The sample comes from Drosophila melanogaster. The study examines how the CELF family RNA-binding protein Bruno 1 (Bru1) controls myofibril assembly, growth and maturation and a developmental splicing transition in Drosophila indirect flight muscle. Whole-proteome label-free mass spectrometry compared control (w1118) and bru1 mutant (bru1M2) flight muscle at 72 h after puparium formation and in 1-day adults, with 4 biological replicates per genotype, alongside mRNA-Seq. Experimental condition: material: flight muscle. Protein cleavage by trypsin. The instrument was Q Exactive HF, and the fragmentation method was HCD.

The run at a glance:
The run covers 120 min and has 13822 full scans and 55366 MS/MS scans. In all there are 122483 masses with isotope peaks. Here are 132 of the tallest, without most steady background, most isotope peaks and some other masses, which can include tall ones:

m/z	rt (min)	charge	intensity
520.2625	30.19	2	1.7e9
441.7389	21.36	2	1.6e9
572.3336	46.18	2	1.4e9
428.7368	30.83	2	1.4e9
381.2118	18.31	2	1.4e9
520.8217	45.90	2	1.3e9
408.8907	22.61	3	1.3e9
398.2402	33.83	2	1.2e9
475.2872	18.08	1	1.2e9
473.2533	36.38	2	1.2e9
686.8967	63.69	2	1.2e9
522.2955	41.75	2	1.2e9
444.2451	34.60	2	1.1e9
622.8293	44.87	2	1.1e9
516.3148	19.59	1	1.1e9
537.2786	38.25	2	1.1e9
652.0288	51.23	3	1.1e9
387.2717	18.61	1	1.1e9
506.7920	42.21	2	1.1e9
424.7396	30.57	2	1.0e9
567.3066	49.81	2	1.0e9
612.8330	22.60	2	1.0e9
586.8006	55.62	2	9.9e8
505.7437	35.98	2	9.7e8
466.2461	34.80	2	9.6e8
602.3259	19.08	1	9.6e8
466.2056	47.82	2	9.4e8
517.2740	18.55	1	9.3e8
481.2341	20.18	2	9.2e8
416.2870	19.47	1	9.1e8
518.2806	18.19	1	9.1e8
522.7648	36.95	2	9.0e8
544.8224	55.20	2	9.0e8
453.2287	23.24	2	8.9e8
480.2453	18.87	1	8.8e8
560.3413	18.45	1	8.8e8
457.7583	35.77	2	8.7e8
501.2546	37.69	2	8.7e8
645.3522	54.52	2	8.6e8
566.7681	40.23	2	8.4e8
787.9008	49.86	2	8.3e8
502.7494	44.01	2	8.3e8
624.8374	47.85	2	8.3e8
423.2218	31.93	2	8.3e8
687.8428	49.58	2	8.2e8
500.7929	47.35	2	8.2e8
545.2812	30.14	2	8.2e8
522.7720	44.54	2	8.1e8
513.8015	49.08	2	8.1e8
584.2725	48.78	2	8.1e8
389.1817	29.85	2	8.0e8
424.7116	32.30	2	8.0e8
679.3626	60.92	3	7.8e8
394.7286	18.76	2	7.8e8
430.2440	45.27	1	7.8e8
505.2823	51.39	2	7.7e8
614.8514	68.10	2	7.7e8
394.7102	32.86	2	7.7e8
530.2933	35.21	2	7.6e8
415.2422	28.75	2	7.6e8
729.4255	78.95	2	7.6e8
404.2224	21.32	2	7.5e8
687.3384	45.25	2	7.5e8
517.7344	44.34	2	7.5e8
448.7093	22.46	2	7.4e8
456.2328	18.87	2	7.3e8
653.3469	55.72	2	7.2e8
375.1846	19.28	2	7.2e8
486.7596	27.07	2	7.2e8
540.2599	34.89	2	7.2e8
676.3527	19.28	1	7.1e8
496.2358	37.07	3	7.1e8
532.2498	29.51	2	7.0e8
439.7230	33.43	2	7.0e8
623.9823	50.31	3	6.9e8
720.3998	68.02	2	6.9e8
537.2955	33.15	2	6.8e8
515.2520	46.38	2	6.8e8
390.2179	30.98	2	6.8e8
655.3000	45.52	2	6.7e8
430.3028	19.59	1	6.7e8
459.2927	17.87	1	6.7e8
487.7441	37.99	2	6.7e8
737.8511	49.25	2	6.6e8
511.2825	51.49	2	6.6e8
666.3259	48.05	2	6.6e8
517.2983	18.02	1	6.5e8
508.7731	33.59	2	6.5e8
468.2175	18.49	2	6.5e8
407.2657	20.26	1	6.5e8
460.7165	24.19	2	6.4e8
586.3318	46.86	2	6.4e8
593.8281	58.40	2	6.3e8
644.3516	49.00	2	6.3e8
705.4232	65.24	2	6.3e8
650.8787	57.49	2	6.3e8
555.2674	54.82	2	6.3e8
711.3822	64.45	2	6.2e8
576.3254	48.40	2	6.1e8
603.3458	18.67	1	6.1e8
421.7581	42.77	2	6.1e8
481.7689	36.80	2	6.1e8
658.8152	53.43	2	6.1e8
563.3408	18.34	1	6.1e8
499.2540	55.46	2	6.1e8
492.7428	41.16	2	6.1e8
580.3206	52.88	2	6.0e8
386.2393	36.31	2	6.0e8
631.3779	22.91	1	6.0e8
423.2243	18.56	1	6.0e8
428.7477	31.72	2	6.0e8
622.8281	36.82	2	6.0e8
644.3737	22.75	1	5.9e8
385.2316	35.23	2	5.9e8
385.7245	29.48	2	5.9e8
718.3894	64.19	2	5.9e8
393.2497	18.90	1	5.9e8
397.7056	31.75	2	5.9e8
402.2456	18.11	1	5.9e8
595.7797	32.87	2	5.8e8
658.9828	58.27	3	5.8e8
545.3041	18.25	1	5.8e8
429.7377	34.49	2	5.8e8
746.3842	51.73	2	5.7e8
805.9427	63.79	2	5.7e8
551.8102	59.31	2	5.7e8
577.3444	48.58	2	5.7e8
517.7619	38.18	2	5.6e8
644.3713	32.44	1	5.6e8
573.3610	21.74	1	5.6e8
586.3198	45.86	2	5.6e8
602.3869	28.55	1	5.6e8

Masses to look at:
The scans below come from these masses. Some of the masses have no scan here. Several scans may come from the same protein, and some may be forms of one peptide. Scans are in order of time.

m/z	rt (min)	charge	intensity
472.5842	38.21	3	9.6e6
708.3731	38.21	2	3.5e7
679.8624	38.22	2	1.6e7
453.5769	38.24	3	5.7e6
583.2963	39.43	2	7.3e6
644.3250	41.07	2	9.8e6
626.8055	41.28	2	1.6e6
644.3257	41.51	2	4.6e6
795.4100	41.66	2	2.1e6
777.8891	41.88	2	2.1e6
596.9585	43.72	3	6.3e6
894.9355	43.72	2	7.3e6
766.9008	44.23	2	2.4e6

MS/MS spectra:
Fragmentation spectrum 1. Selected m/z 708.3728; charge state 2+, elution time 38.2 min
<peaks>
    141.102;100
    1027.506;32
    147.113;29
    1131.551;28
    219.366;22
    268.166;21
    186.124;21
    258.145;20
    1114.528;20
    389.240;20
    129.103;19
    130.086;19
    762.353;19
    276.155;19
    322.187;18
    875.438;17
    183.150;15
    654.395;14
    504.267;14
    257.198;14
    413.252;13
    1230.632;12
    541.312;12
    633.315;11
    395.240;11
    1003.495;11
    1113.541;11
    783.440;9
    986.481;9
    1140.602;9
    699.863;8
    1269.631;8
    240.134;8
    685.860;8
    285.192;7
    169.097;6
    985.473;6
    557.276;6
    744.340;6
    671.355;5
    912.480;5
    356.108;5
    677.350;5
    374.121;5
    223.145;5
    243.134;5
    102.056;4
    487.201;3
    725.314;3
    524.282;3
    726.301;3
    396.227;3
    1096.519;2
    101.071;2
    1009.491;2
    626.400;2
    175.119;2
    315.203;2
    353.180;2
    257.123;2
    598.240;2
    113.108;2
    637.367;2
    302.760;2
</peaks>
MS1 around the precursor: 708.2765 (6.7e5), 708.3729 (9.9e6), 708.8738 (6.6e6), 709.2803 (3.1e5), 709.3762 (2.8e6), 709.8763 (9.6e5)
Assigned peaks: 147.11 [y1 +K], 276.16 [y2 +E], 389.24 [y3 +L], 504.27 [y4 +D], 633.32 [y5 +E], 762.35 [y6 +E], 875.44 [y7 +I], 1003.50 [y8 +Q], 1131.55 [y9 +Q], 1230.63 [y10 +V], 186.12 [b1 +[+57.0215]-K], 285.19 [b2 +V], 413.25 [b3 +Q], 541.31 [b4 +Q], 654.40 [b5 +I], 783.44 [b6 +E], 912.48 [b7 +E], 1027.51 [b8 +D], 1140.60 [b9 +L], 1269.63 [b10 +E], 129.10 [y1-H2O], 130.09 [y1-NH3], 258.15 [y2-H2O], 744.34 [y6-H2O], 1113.54 [y9-H2O], 1114.53 [y9-NH3], 557.28 [y9-H2O 2+], 268.17 [b2-NH3], 395.24 [b3-H2O], 396.23 [b3-NH3], 524.28 [b4-NH3], 637.37 [b5-NH3], 1009.49 [b8-H2O], 257.20 [a2], 626.40 [a5], 699.86 [precursor-NH3 2+], 243.13 [internal IE], 257.12 [internal QQ], 356.11 [internal EED-H2O], 374.12 [internal EED], 487.20 [internal IEED], 101.07 [Q immonium], 102.06 [E immonium]
Potential peptides:
  [+57.0215]-KVQQIEEDLEK (confidence 0.50)
  K[+57.0215]VQQIEEDLEK (confidence 0.40)
Protein: Tropomyosin-2 (Tm2, P09491)

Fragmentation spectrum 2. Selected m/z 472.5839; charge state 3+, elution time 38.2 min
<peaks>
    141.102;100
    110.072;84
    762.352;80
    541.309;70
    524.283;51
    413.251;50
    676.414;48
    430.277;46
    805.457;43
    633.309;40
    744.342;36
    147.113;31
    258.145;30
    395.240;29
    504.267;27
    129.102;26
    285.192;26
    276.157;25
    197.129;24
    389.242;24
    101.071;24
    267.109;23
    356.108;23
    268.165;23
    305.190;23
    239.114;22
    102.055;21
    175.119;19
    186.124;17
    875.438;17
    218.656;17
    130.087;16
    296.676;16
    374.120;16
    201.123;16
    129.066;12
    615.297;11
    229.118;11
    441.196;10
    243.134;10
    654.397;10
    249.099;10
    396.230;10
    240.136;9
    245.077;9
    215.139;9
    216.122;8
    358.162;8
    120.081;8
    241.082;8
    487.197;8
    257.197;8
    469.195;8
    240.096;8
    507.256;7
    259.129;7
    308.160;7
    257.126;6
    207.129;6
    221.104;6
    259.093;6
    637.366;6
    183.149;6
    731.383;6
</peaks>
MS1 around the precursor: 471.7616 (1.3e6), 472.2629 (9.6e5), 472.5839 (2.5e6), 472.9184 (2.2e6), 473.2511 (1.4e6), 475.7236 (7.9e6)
Assigned peaks: 147.11 [y1 +K], 276.16 [y2 +E], 389.24 [y3 +L], 504.27 [y4 +D], 633.31 [y5 +E], 762.35 [y6 +E], 875.44 [y7 +I], 186.12 [b1 +[+57.0215]-K], 285.19 [b2 +V], 413.25 [b3 +Q], 207.13 [b3 2+], 541.31 [b4 +Q], 654.40 [b5 +I], 129.10 [y1-H2O], 130.09 [y1-NH3], 258.15 [y2-H2O], 259.13 [y2-NH3], 615.30 [y5-H2O], 744.34 [y6-H2O], 268.17 [b2-NH3], 395.24 [b3-H2O], 524.28 [b4-NH3], 637.37 [b5-NH3], 257.20 [a2], 201.12 [internal DL-CO], 215.14 [internal IE-CO], 229.12 [internal DL], 241.08 [internal EE-H2O], 243.13 [internal IE], 245.08 [internal ED], 257.13 [internal QQ], 259.09 [internal EE], 356.11 [internal EED-H2O], 358.16 [internal EDL], 374.12 [internal EED], 101.07 [Q immonium], 102.06 [E immonium]
Potential peptides:
  [+57.0215]-KVQQIEEDLEK (confidence 0.65)
  K[+57.0215]VQQIEEDLEK (confidence 0.20)
Protein: Tropomyosin-2 (Tm2, P09491)

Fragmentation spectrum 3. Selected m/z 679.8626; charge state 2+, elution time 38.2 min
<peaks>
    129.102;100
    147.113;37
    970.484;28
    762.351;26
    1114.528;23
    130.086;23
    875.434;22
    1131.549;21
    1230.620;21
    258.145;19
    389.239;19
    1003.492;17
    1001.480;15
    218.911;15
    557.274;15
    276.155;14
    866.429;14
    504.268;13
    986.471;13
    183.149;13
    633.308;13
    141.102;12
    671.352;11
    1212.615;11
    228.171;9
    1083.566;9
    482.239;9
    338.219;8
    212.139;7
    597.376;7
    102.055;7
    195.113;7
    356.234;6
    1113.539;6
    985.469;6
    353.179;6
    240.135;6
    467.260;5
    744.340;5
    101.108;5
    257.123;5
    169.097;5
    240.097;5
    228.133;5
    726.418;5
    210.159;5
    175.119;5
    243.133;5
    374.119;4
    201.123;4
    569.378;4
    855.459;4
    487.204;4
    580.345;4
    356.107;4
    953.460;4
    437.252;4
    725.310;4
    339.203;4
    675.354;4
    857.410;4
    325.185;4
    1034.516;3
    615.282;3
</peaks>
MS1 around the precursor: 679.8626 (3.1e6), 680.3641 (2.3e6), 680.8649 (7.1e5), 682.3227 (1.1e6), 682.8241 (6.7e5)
Assigned peaks: 147.11 [y1 +K], 276.16 [y2 +E], 389.24 [y3 +L], 504.27 [y4 +D], 633.31 [y5 +E], 762.35 [y6 +E], 875.43 [y7 +I], 1003.49 [y8 +Q], 1131.55 [y9 +Q], 1230.62 [y10 +V], 228.17 [b2 +KV], 356.23 [b3 +Q], 597.38 [b5 +QI], 726.42 [b6 +E], 855.46 [b7 +E], 970.48 [b8 +D], 1083.57 [b9 +L], 1212.62 [b10 +E], 129.10 [y1-H2O], 130.09 [y1-NH3], 258.15 [y2-H2O], 744.34 [y6-H2O], 986.47 [y8-NH3], 1113.54 [y9-H2O], 1114.53 [y9-NH3], 557.27 [y9-H2O 2+], 210.16 [b2-H2O], 338.22 [b3-H2O], 339.20 [b3-NH3], 467.26 [b4-NH3], 580.35 [b5-NH3], 953.46 [b8-NH3], 101.11 [a1], 569.38 [a5], 671.35 [precursor-NH3 2+], 228.13 [internal VQ], 243.13 [internal IE], 257.12 [internal QQ], 356.11 [internal EED-H2O], 374.12 [internal EED], 487.20 [internal IEED], 102.06 [E immonium]
Potential peptides:
  KVQQIEEDLEK (confidence 0.99)
Protein: Tropomyosin-2 (Tm2, P09491)

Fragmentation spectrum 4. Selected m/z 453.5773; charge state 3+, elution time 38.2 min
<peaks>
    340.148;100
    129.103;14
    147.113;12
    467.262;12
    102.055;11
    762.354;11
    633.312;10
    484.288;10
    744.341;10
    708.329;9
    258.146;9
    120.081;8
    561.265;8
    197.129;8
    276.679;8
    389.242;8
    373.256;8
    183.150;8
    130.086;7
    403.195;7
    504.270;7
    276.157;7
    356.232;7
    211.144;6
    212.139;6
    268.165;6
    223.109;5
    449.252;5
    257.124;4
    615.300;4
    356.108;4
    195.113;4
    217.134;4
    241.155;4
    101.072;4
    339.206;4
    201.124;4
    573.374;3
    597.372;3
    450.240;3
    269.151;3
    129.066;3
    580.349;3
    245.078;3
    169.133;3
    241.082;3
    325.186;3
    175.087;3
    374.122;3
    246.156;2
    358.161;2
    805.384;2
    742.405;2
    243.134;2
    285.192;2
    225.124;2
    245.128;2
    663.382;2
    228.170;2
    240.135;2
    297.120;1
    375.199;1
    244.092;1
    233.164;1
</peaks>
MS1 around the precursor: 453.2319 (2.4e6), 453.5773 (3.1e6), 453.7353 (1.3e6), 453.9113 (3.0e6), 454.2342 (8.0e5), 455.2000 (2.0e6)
The same neutral mass as scan 3, at another charge and at about the same time. Recurring here: scan 3's b3, b5, y1, y2, y3, y4, y5 and y6.
Assigned peaks: 147.11 [y1 +K], 276.16 [y2 +E], 389.24 [y3 +L], 504.27 [y4 +D], 633.31 [y5 +E], 762.35 [y6 +E], 228.17 [b2 +KV], 356.23 [b3 +Q], 484.29 [b4 +Q], 597.37 [b5 +I], 129.10 [y1-H2O], 130.09 [y1-NH3], 258.15 [y2-H2O], 615.30 [y5-H2O], 744.34 [y6-H2O], 211.14 [b2-NH3], 339.21 [b3-NH3], 467.26 [b4-NH3], 580.35 [b5-NH3], 356.11 [internal EED-H2O], 358.16 [internal EDL], 374.12 [internal EED], 101.07 [Q immonium], 102.06 [E immonium]
Potential peptides:
  KVQQIEEDLEK (confidence 0.99)
Protein: Tropomyosin-2 (Tm2, P09491)

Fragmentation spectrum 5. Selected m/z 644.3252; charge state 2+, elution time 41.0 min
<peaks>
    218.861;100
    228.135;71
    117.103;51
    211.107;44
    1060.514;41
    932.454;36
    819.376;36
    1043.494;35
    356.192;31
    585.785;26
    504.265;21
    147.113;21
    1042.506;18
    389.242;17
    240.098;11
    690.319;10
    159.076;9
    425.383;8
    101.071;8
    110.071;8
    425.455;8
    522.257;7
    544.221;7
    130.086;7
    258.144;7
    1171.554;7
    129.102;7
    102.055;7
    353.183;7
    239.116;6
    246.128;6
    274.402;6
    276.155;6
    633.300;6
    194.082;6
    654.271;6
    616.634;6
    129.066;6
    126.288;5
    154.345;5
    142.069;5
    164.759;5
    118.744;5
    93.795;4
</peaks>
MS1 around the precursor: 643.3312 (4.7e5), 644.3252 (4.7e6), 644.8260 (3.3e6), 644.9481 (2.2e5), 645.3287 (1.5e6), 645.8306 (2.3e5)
Assigned peaks: 147.11 [y1 +K], 276.16 [y2 +E], 389.24 [y3 +L], 504.27 [y4 +D], 819.38 [y6 +E[+57.0215]E], 932.45 [y7 +I], 1060.51 [y8 +Q], 228.14 [b2 +VQ], 356.19 [b3 +Q], 129.10 [y1-H2O], 130.09 [y1-NH3], 258.14 [y2-H2O], 1042.51 [y8-H2O], 1043.49 [y8-NH3], 1171.55 [y9-NH3], 585.79 [y9-H2O 2+], 211.11 [b2-NH3], 544.22 [internal IE[+57.0215]ED], 101.07 [Q immonium], 102.06 [E immonium]
Potential peptides:
  VQQIE[+57.0215]EDLEK (confidence 0.40)
  VQQIEE[+57.0215]DLEK (confidence 0.35)
  something else (confidence 0.25)
Protein: Tropomyosin-2 (Tm2, P09491), if the peptide is right

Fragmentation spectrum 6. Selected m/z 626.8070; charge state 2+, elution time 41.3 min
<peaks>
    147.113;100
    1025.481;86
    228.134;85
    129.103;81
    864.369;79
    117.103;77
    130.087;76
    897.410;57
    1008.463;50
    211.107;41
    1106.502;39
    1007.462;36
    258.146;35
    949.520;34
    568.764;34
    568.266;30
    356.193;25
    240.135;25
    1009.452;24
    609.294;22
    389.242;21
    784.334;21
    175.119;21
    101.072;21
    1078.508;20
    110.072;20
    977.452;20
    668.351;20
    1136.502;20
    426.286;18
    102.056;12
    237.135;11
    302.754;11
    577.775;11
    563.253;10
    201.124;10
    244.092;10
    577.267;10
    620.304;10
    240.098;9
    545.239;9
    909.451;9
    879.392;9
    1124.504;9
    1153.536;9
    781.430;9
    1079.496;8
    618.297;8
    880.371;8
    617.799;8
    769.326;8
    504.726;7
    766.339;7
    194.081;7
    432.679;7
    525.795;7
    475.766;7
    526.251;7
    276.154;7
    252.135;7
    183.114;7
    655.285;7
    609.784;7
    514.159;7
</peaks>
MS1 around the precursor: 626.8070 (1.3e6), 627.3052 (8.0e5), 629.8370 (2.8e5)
Against scan 4, this peptide measures about 106.11 Da lighter. Recurring here: that scan's y1, y2 and y3.
Assigned peaks: 147.11 [y1 +K], 276.15 [y2 +E], 389.24 [y3 +L], 526.25 [y4 +D[+21.9819]], 655.29 [y5 +E], 784.33 [y6 +E], 897.41 [y7 +I], 1025.48 [y8 +Q], 1153.54 [y9 +Q], 577.27 [y9 2+], 228.13 [b2 +VQ], 356.19 [b3 +Q], 864.37 [b7], 977.45 [b8 +L], 1106.50 [b9 +E], 129.10 [y1-H2O], 130.09 [y1-NH3], 258.15 [y2-H2O], 879.39 [y7-H2O], 1007.46 [y8-H2O], 1008.46 [y8-NH3], 504.73 [y8-NH3 2+], 1136.50 [y9-NH3], 568.27 [y9-H2O 2+], 568.76 [y9-NH3 2+], 211.11 [b2-NH3], 1078.51 [a9], 617.80 [precursor-H2O 2+], 618.30 [precursor-NH3 2+], 101.07 [Q immonium], 102.06 [E immonium]
Potential peptides:
  VQQIEEDLEK plus a sodium ion in place of a proton (+21.982 Da), site not determined (confidence 0.90)
Protein: Tropomyosin-2 (Tm2, P09491)

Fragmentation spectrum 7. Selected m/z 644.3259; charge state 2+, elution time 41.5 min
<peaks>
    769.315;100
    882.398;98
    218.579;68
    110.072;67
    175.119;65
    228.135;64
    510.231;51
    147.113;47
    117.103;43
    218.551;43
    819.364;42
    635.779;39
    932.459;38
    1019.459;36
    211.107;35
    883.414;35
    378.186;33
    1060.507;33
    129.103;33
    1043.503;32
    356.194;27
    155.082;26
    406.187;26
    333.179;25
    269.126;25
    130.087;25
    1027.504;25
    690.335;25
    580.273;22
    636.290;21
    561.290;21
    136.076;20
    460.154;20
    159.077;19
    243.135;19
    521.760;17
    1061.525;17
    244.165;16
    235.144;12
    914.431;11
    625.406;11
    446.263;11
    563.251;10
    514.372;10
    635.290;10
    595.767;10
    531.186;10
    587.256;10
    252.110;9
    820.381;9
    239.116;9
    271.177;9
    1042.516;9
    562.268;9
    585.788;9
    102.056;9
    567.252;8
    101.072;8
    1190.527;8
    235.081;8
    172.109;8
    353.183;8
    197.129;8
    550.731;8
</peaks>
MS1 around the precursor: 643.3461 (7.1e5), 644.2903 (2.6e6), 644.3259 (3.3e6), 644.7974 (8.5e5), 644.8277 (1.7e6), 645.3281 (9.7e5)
Compared with scan 6, this peptide measures about 35.04 Da heavier. The peaks in common include scan 6's b2, b3 and y1. Shifted by that mass: scan 6's y4 to 561.29, y5 to 690.34, y7 to 932.46, y8 to 1060.51.
Assigned peaks: 147.11 [y1 +K], 333.18 [y2 +E[+57.0215]], 446.26 [y3 +L], 561.29 [y4 +D], 690.34 [y5 +E], 932.46 [y7 +IE], 1060.51 [y8 +Q], 228.14 [b2 +VQ], 356.19 [b3 +Q], 129.10 [y1-H2O], 130.09 [y1-NH3], 1042.52 [y8-H2O], 1043.50 [y8-NH3], 521.76 [y8-H2O 2+], 585.79 [y9-H2O 2+], 211.11 [b2-NH3], 101.07 [Q immonium], 102.06 [E immonium]
Potential peptides:
  VQQIEEDLE[+57.0215]K (confidence 0.90)
Protein: Tropomyosin-2 (Tm2, P09491)

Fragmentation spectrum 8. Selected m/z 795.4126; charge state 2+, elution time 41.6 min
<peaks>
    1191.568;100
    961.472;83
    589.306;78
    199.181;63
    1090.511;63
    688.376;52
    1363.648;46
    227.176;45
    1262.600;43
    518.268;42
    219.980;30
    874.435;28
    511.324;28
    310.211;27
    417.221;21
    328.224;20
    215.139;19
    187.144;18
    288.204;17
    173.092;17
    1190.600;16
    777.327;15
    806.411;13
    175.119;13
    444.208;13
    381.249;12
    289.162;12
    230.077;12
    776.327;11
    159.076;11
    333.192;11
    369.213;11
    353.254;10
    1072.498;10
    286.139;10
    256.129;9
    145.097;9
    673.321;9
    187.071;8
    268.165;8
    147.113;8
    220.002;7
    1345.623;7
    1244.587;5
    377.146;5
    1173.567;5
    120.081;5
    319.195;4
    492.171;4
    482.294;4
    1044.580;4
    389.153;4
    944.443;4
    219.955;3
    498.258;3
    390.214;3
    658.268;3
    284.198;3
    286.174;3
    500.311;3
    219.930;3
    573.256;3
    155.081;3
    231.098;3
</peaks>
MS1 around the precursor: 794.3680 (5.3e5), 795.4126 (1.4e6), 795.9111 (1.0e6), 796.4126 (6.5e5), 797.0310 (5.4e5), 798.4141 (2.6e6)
Assigned peaks: 175.12 [y1 +R], 289.16 [y2 +N], 417.22 [y3 +Q], 518.27 [y4 +T], 589.31 [y5 +A], 688.38 [y6 +V], 874.44 [y7 +E[+57.0215]], 961.47 [y8 +S], 1090.51 [y9 +E], 1191.57 [y10 +T], 1262.60 [y11 +A], 1363.65 [y12 +T], 227.18 [b2 +LL], 328.22 [b3 +T], 500.31 [b5 +AT], 944.44 [y8-NH3], 1072.50 [y9-H2O], 1244.59 [y11-H2O], 673.32 [y12-H2O 2+], 310.21 [b3-H2O], 381.25 [b4-H2O], 482.29 [b5-H2O], 199.18 [a2], 145.10 [internal TA-CO], 155.08 [internal TA-H2O], 173.09 [internal TA], 187.14 [internal LT-CO], 215.14 [internal LT], 231.10 [internal TE], 286.14 [internal E[+57.0215]V], 444.21 [internal SE[+57.0215]VA]
Potential peptides:
  LLTATESE[+57.0215]VATQNR (confidence 0.90)
Protein: Tropomyosin-2 (Tm2, P09491)

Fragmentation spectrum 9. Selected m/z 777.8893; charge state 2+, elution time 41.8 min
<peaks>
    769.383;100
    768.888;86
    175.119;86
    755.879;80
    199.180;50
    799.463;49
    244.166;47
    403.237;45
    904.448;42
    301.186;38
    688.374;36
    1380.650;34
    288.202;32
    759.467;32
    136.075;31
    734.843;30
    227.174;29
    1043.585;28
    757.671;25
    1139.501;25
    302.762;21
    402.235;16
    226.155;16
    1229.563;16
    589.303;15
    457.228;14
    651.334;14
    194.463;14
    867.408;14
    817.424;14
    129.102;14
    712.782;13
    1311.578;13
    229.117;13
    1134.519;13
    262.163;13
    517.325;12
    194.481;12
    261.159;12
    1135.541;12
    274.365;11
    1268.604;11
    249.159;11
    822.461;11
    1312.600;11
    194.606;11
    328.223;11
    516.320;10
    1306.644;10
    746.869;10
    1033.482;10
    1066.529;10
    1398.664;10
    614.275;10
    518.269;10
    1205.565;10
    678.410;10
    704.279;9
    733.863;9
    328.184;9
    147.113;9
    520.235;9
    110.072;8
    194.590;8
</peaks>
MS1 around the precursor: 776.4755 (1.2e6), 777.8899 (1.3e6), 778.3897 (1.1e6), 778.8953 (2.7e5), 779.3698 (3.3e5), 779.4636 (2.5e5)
Assigned peaks: -
Potential peptides: no confident match

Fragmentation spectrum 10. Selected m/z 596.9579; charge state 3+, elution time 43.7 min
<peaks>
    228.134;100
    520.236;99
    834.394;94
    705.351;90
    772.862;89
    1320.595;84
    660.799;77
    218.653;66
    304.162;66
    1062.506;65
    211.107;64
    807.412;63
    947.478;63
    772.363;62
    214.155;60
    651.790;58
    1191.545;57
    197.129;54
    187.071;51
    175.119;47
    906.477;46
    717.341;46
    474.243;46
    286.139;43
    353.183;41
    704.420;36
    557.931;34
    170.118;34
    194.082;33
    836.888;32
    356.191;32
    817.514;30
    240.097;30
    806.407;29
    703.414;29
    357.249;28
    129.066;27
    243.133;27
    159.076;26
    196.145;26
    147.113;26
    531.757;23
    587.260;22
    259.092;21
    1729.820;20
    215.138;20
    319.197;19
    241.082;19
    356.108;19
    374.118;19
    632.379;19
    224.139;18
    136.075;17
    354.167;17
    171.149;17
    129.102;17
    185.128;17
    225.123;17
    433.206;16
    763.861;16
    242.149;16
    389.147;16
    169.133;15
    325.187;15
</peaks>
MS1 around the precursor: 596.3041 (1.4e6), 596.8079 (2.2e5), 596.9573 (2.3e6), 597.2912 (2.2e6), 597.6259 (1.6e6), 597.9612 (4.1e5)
Against scan 7, this peptide measures about 501.21 Da heavier. The peaks in common include scan 7's b2 and b3. Shifted by that mass: that scan's y2 to 834.39 (y6 here), y3 to 947.48 (y7 here), y4 to 1062.51 (y8 here), y5 to 1191.55 (y9 here).
Assigned peaks: 175.12 [y1 +R], 304.16 [y2 +E], 433.21 [y3 +E], 520.24 [y4 +S], 705.35 [y5 +K[+57.0215]], 353.18 [y5 2+], 834.39 [y6 +E], 947.48 [y7 +L], 474.24 [y7 2+], 1062.51 [y8 +D], 531.76 [y8 2+], 1191.55 [y9 +E], 1320.60 [y10 +E], 660.80 [y10 2+], 717.34 [y11 2+ +I], 228.13 [b2 +VQ], 356.19 [b3 +Q], 651.79 [y10-H2O 2+], 772.36 [y12-H2O 2+], 772.86 [y12-NH3 2+], 836.89 [y13-NH3 2+], 211.11 [b2-NH3], 214.16 [internal QI-CO], 215.14 [internal IE-CO], 225.12 [internal IE-H2O], 241.08 [internal EE-H2O], 242.15 [internal QI], 243.13 [internal IE], 259.09 [internal EE], 356.11 [internal EED-H2O], 374.12 [internal EED]
Potential peptides:
  VQQIEEDLEK[+57.0215]SEER (confidence 0.90)
Protein: Tropomyosin-2 (Tm2, P09491)

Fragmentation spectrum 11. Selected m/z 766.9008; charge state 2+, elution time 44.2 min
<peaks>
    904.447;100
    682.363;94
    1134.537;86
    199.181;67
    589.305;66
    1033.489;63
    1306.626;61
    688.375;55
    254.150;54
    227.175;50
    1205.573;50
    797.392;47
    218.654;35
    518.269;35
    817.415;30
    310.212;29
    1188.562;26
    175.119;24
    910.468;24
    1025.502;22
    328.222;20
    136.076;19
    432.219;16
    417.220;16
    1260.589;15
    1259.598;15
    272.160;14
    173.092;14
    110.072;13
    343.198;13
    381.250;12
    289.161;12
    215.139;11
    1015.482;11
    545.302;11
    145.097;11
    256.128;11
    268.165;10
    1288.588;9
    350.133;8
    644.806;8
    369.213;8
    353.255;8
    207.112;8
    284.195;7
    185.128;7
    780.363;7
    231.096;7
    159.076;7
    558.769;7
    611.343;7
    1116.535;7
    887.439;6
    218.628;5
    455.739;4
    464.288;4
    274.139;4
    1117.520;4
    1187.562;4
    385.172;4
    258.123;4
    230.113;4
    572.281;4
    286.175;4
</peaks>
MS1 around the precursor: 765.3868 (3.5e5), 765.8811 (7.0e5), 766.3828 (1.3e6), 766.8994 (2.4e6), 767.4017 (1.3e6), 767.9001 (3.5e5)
Against scan 8, this peptide measures about 57.02 Da lighter. The peaks in common include scan 8's b2, b3, y1, y2, y3, y4, y5 and y6. Moved by the same mass: that scan's y7 to 817.42, y8 to 904.45, y9 to 1033.49, y10 to 1134.54, y11 to 1205.57.
Assigned peaks: 175.12 [y1 +R], 289.16 [y2 +N], 417.22 [y3 +Q], 518.27 [y4 +T], 589.31 [y5 +A], 688.38 [y6 +V], 817.42 [y7 +E], 904.45 [y8 +S], 1033.49 [y9 +E], 1134.54 [y10 +T], 1205.57 [y11 +A], 1306.63 [y12 +T], 227.18 [b2 +LL], 328.22 [b3 +T], 572.28 [y5-NH3], 1015.48 [y9-H2O], 1116.54 [y10-H2O], 1117.52 [y10-NH3], 558.77 [y10-H2O 2+], 1187.56 [y11-H2O], 644.81 [y12-H2O 2+], 310.21 [b3-H2O], 381.25 [b4-H2O], 611.34 [b6-H2O], 199.18 [a2], 145.10 [internal TA-CO], 173.09 [internal TA], 215.14 [internal LT], 230.11 [internal TQ], 231.10 [internal TE], 254.15 [internal VAT-H2O], 256.13 [internal TAT-H2O], 268.17 [internal LTA-H2O], 272.16 [internal VAT], 274.14 [internal TAT], 286.18 [internal LTA]
Potential peptides:
  LLTATESEVATQNR (confidence 0.99)
Protein: Tropomyosin-2 (Tm2, P09491)

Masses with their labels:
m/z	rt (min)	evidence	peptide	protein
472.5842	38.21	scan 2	[+57.0215]-KVQQIEEDLEK (site uncertain)	Tm2
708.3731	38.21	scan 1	[+57.0215]-KVQQIEEDLEK (site uncertain)	Tm2
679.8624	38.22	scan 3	KVQQIEEDLEK	Tm2
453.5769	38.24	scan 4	KVQQIEEDLEK	Tm2
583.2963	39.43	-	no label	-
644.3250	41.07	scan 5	VQQIE[+57.0215]EDLEK (only a guess)	Tm2, if the peptide is right
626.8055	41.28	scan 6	VQQIEEDLEK with a sodium ion in place of a proton (+21.982 Da) (unlocalised)	Tm2
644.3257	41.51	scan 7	VQQIEEDLE[+57.0215]K	Tm2
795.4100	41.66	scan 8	LLTATESE[+57.0215]VATQNR	Tm2
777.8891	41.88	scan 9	no label	-
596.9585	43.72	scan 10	VQQIEEDLEK[+57.0215]SEER	Tm2
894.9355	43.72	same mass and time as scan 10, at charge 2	VQQIEEDLEK[+57.0215]SEER	Tm2
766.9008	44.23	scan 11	LLTATESEVATQNR	Tm2

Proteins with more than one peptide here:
- Scans 1, 2, 3, 4, 6, 7, 8, 10 and 11: 4 peptides of Tropomyosin-2 (Tm2, P09491). These scans cover residues 77-105 of its 284 residues. Scan 5 may belong here too.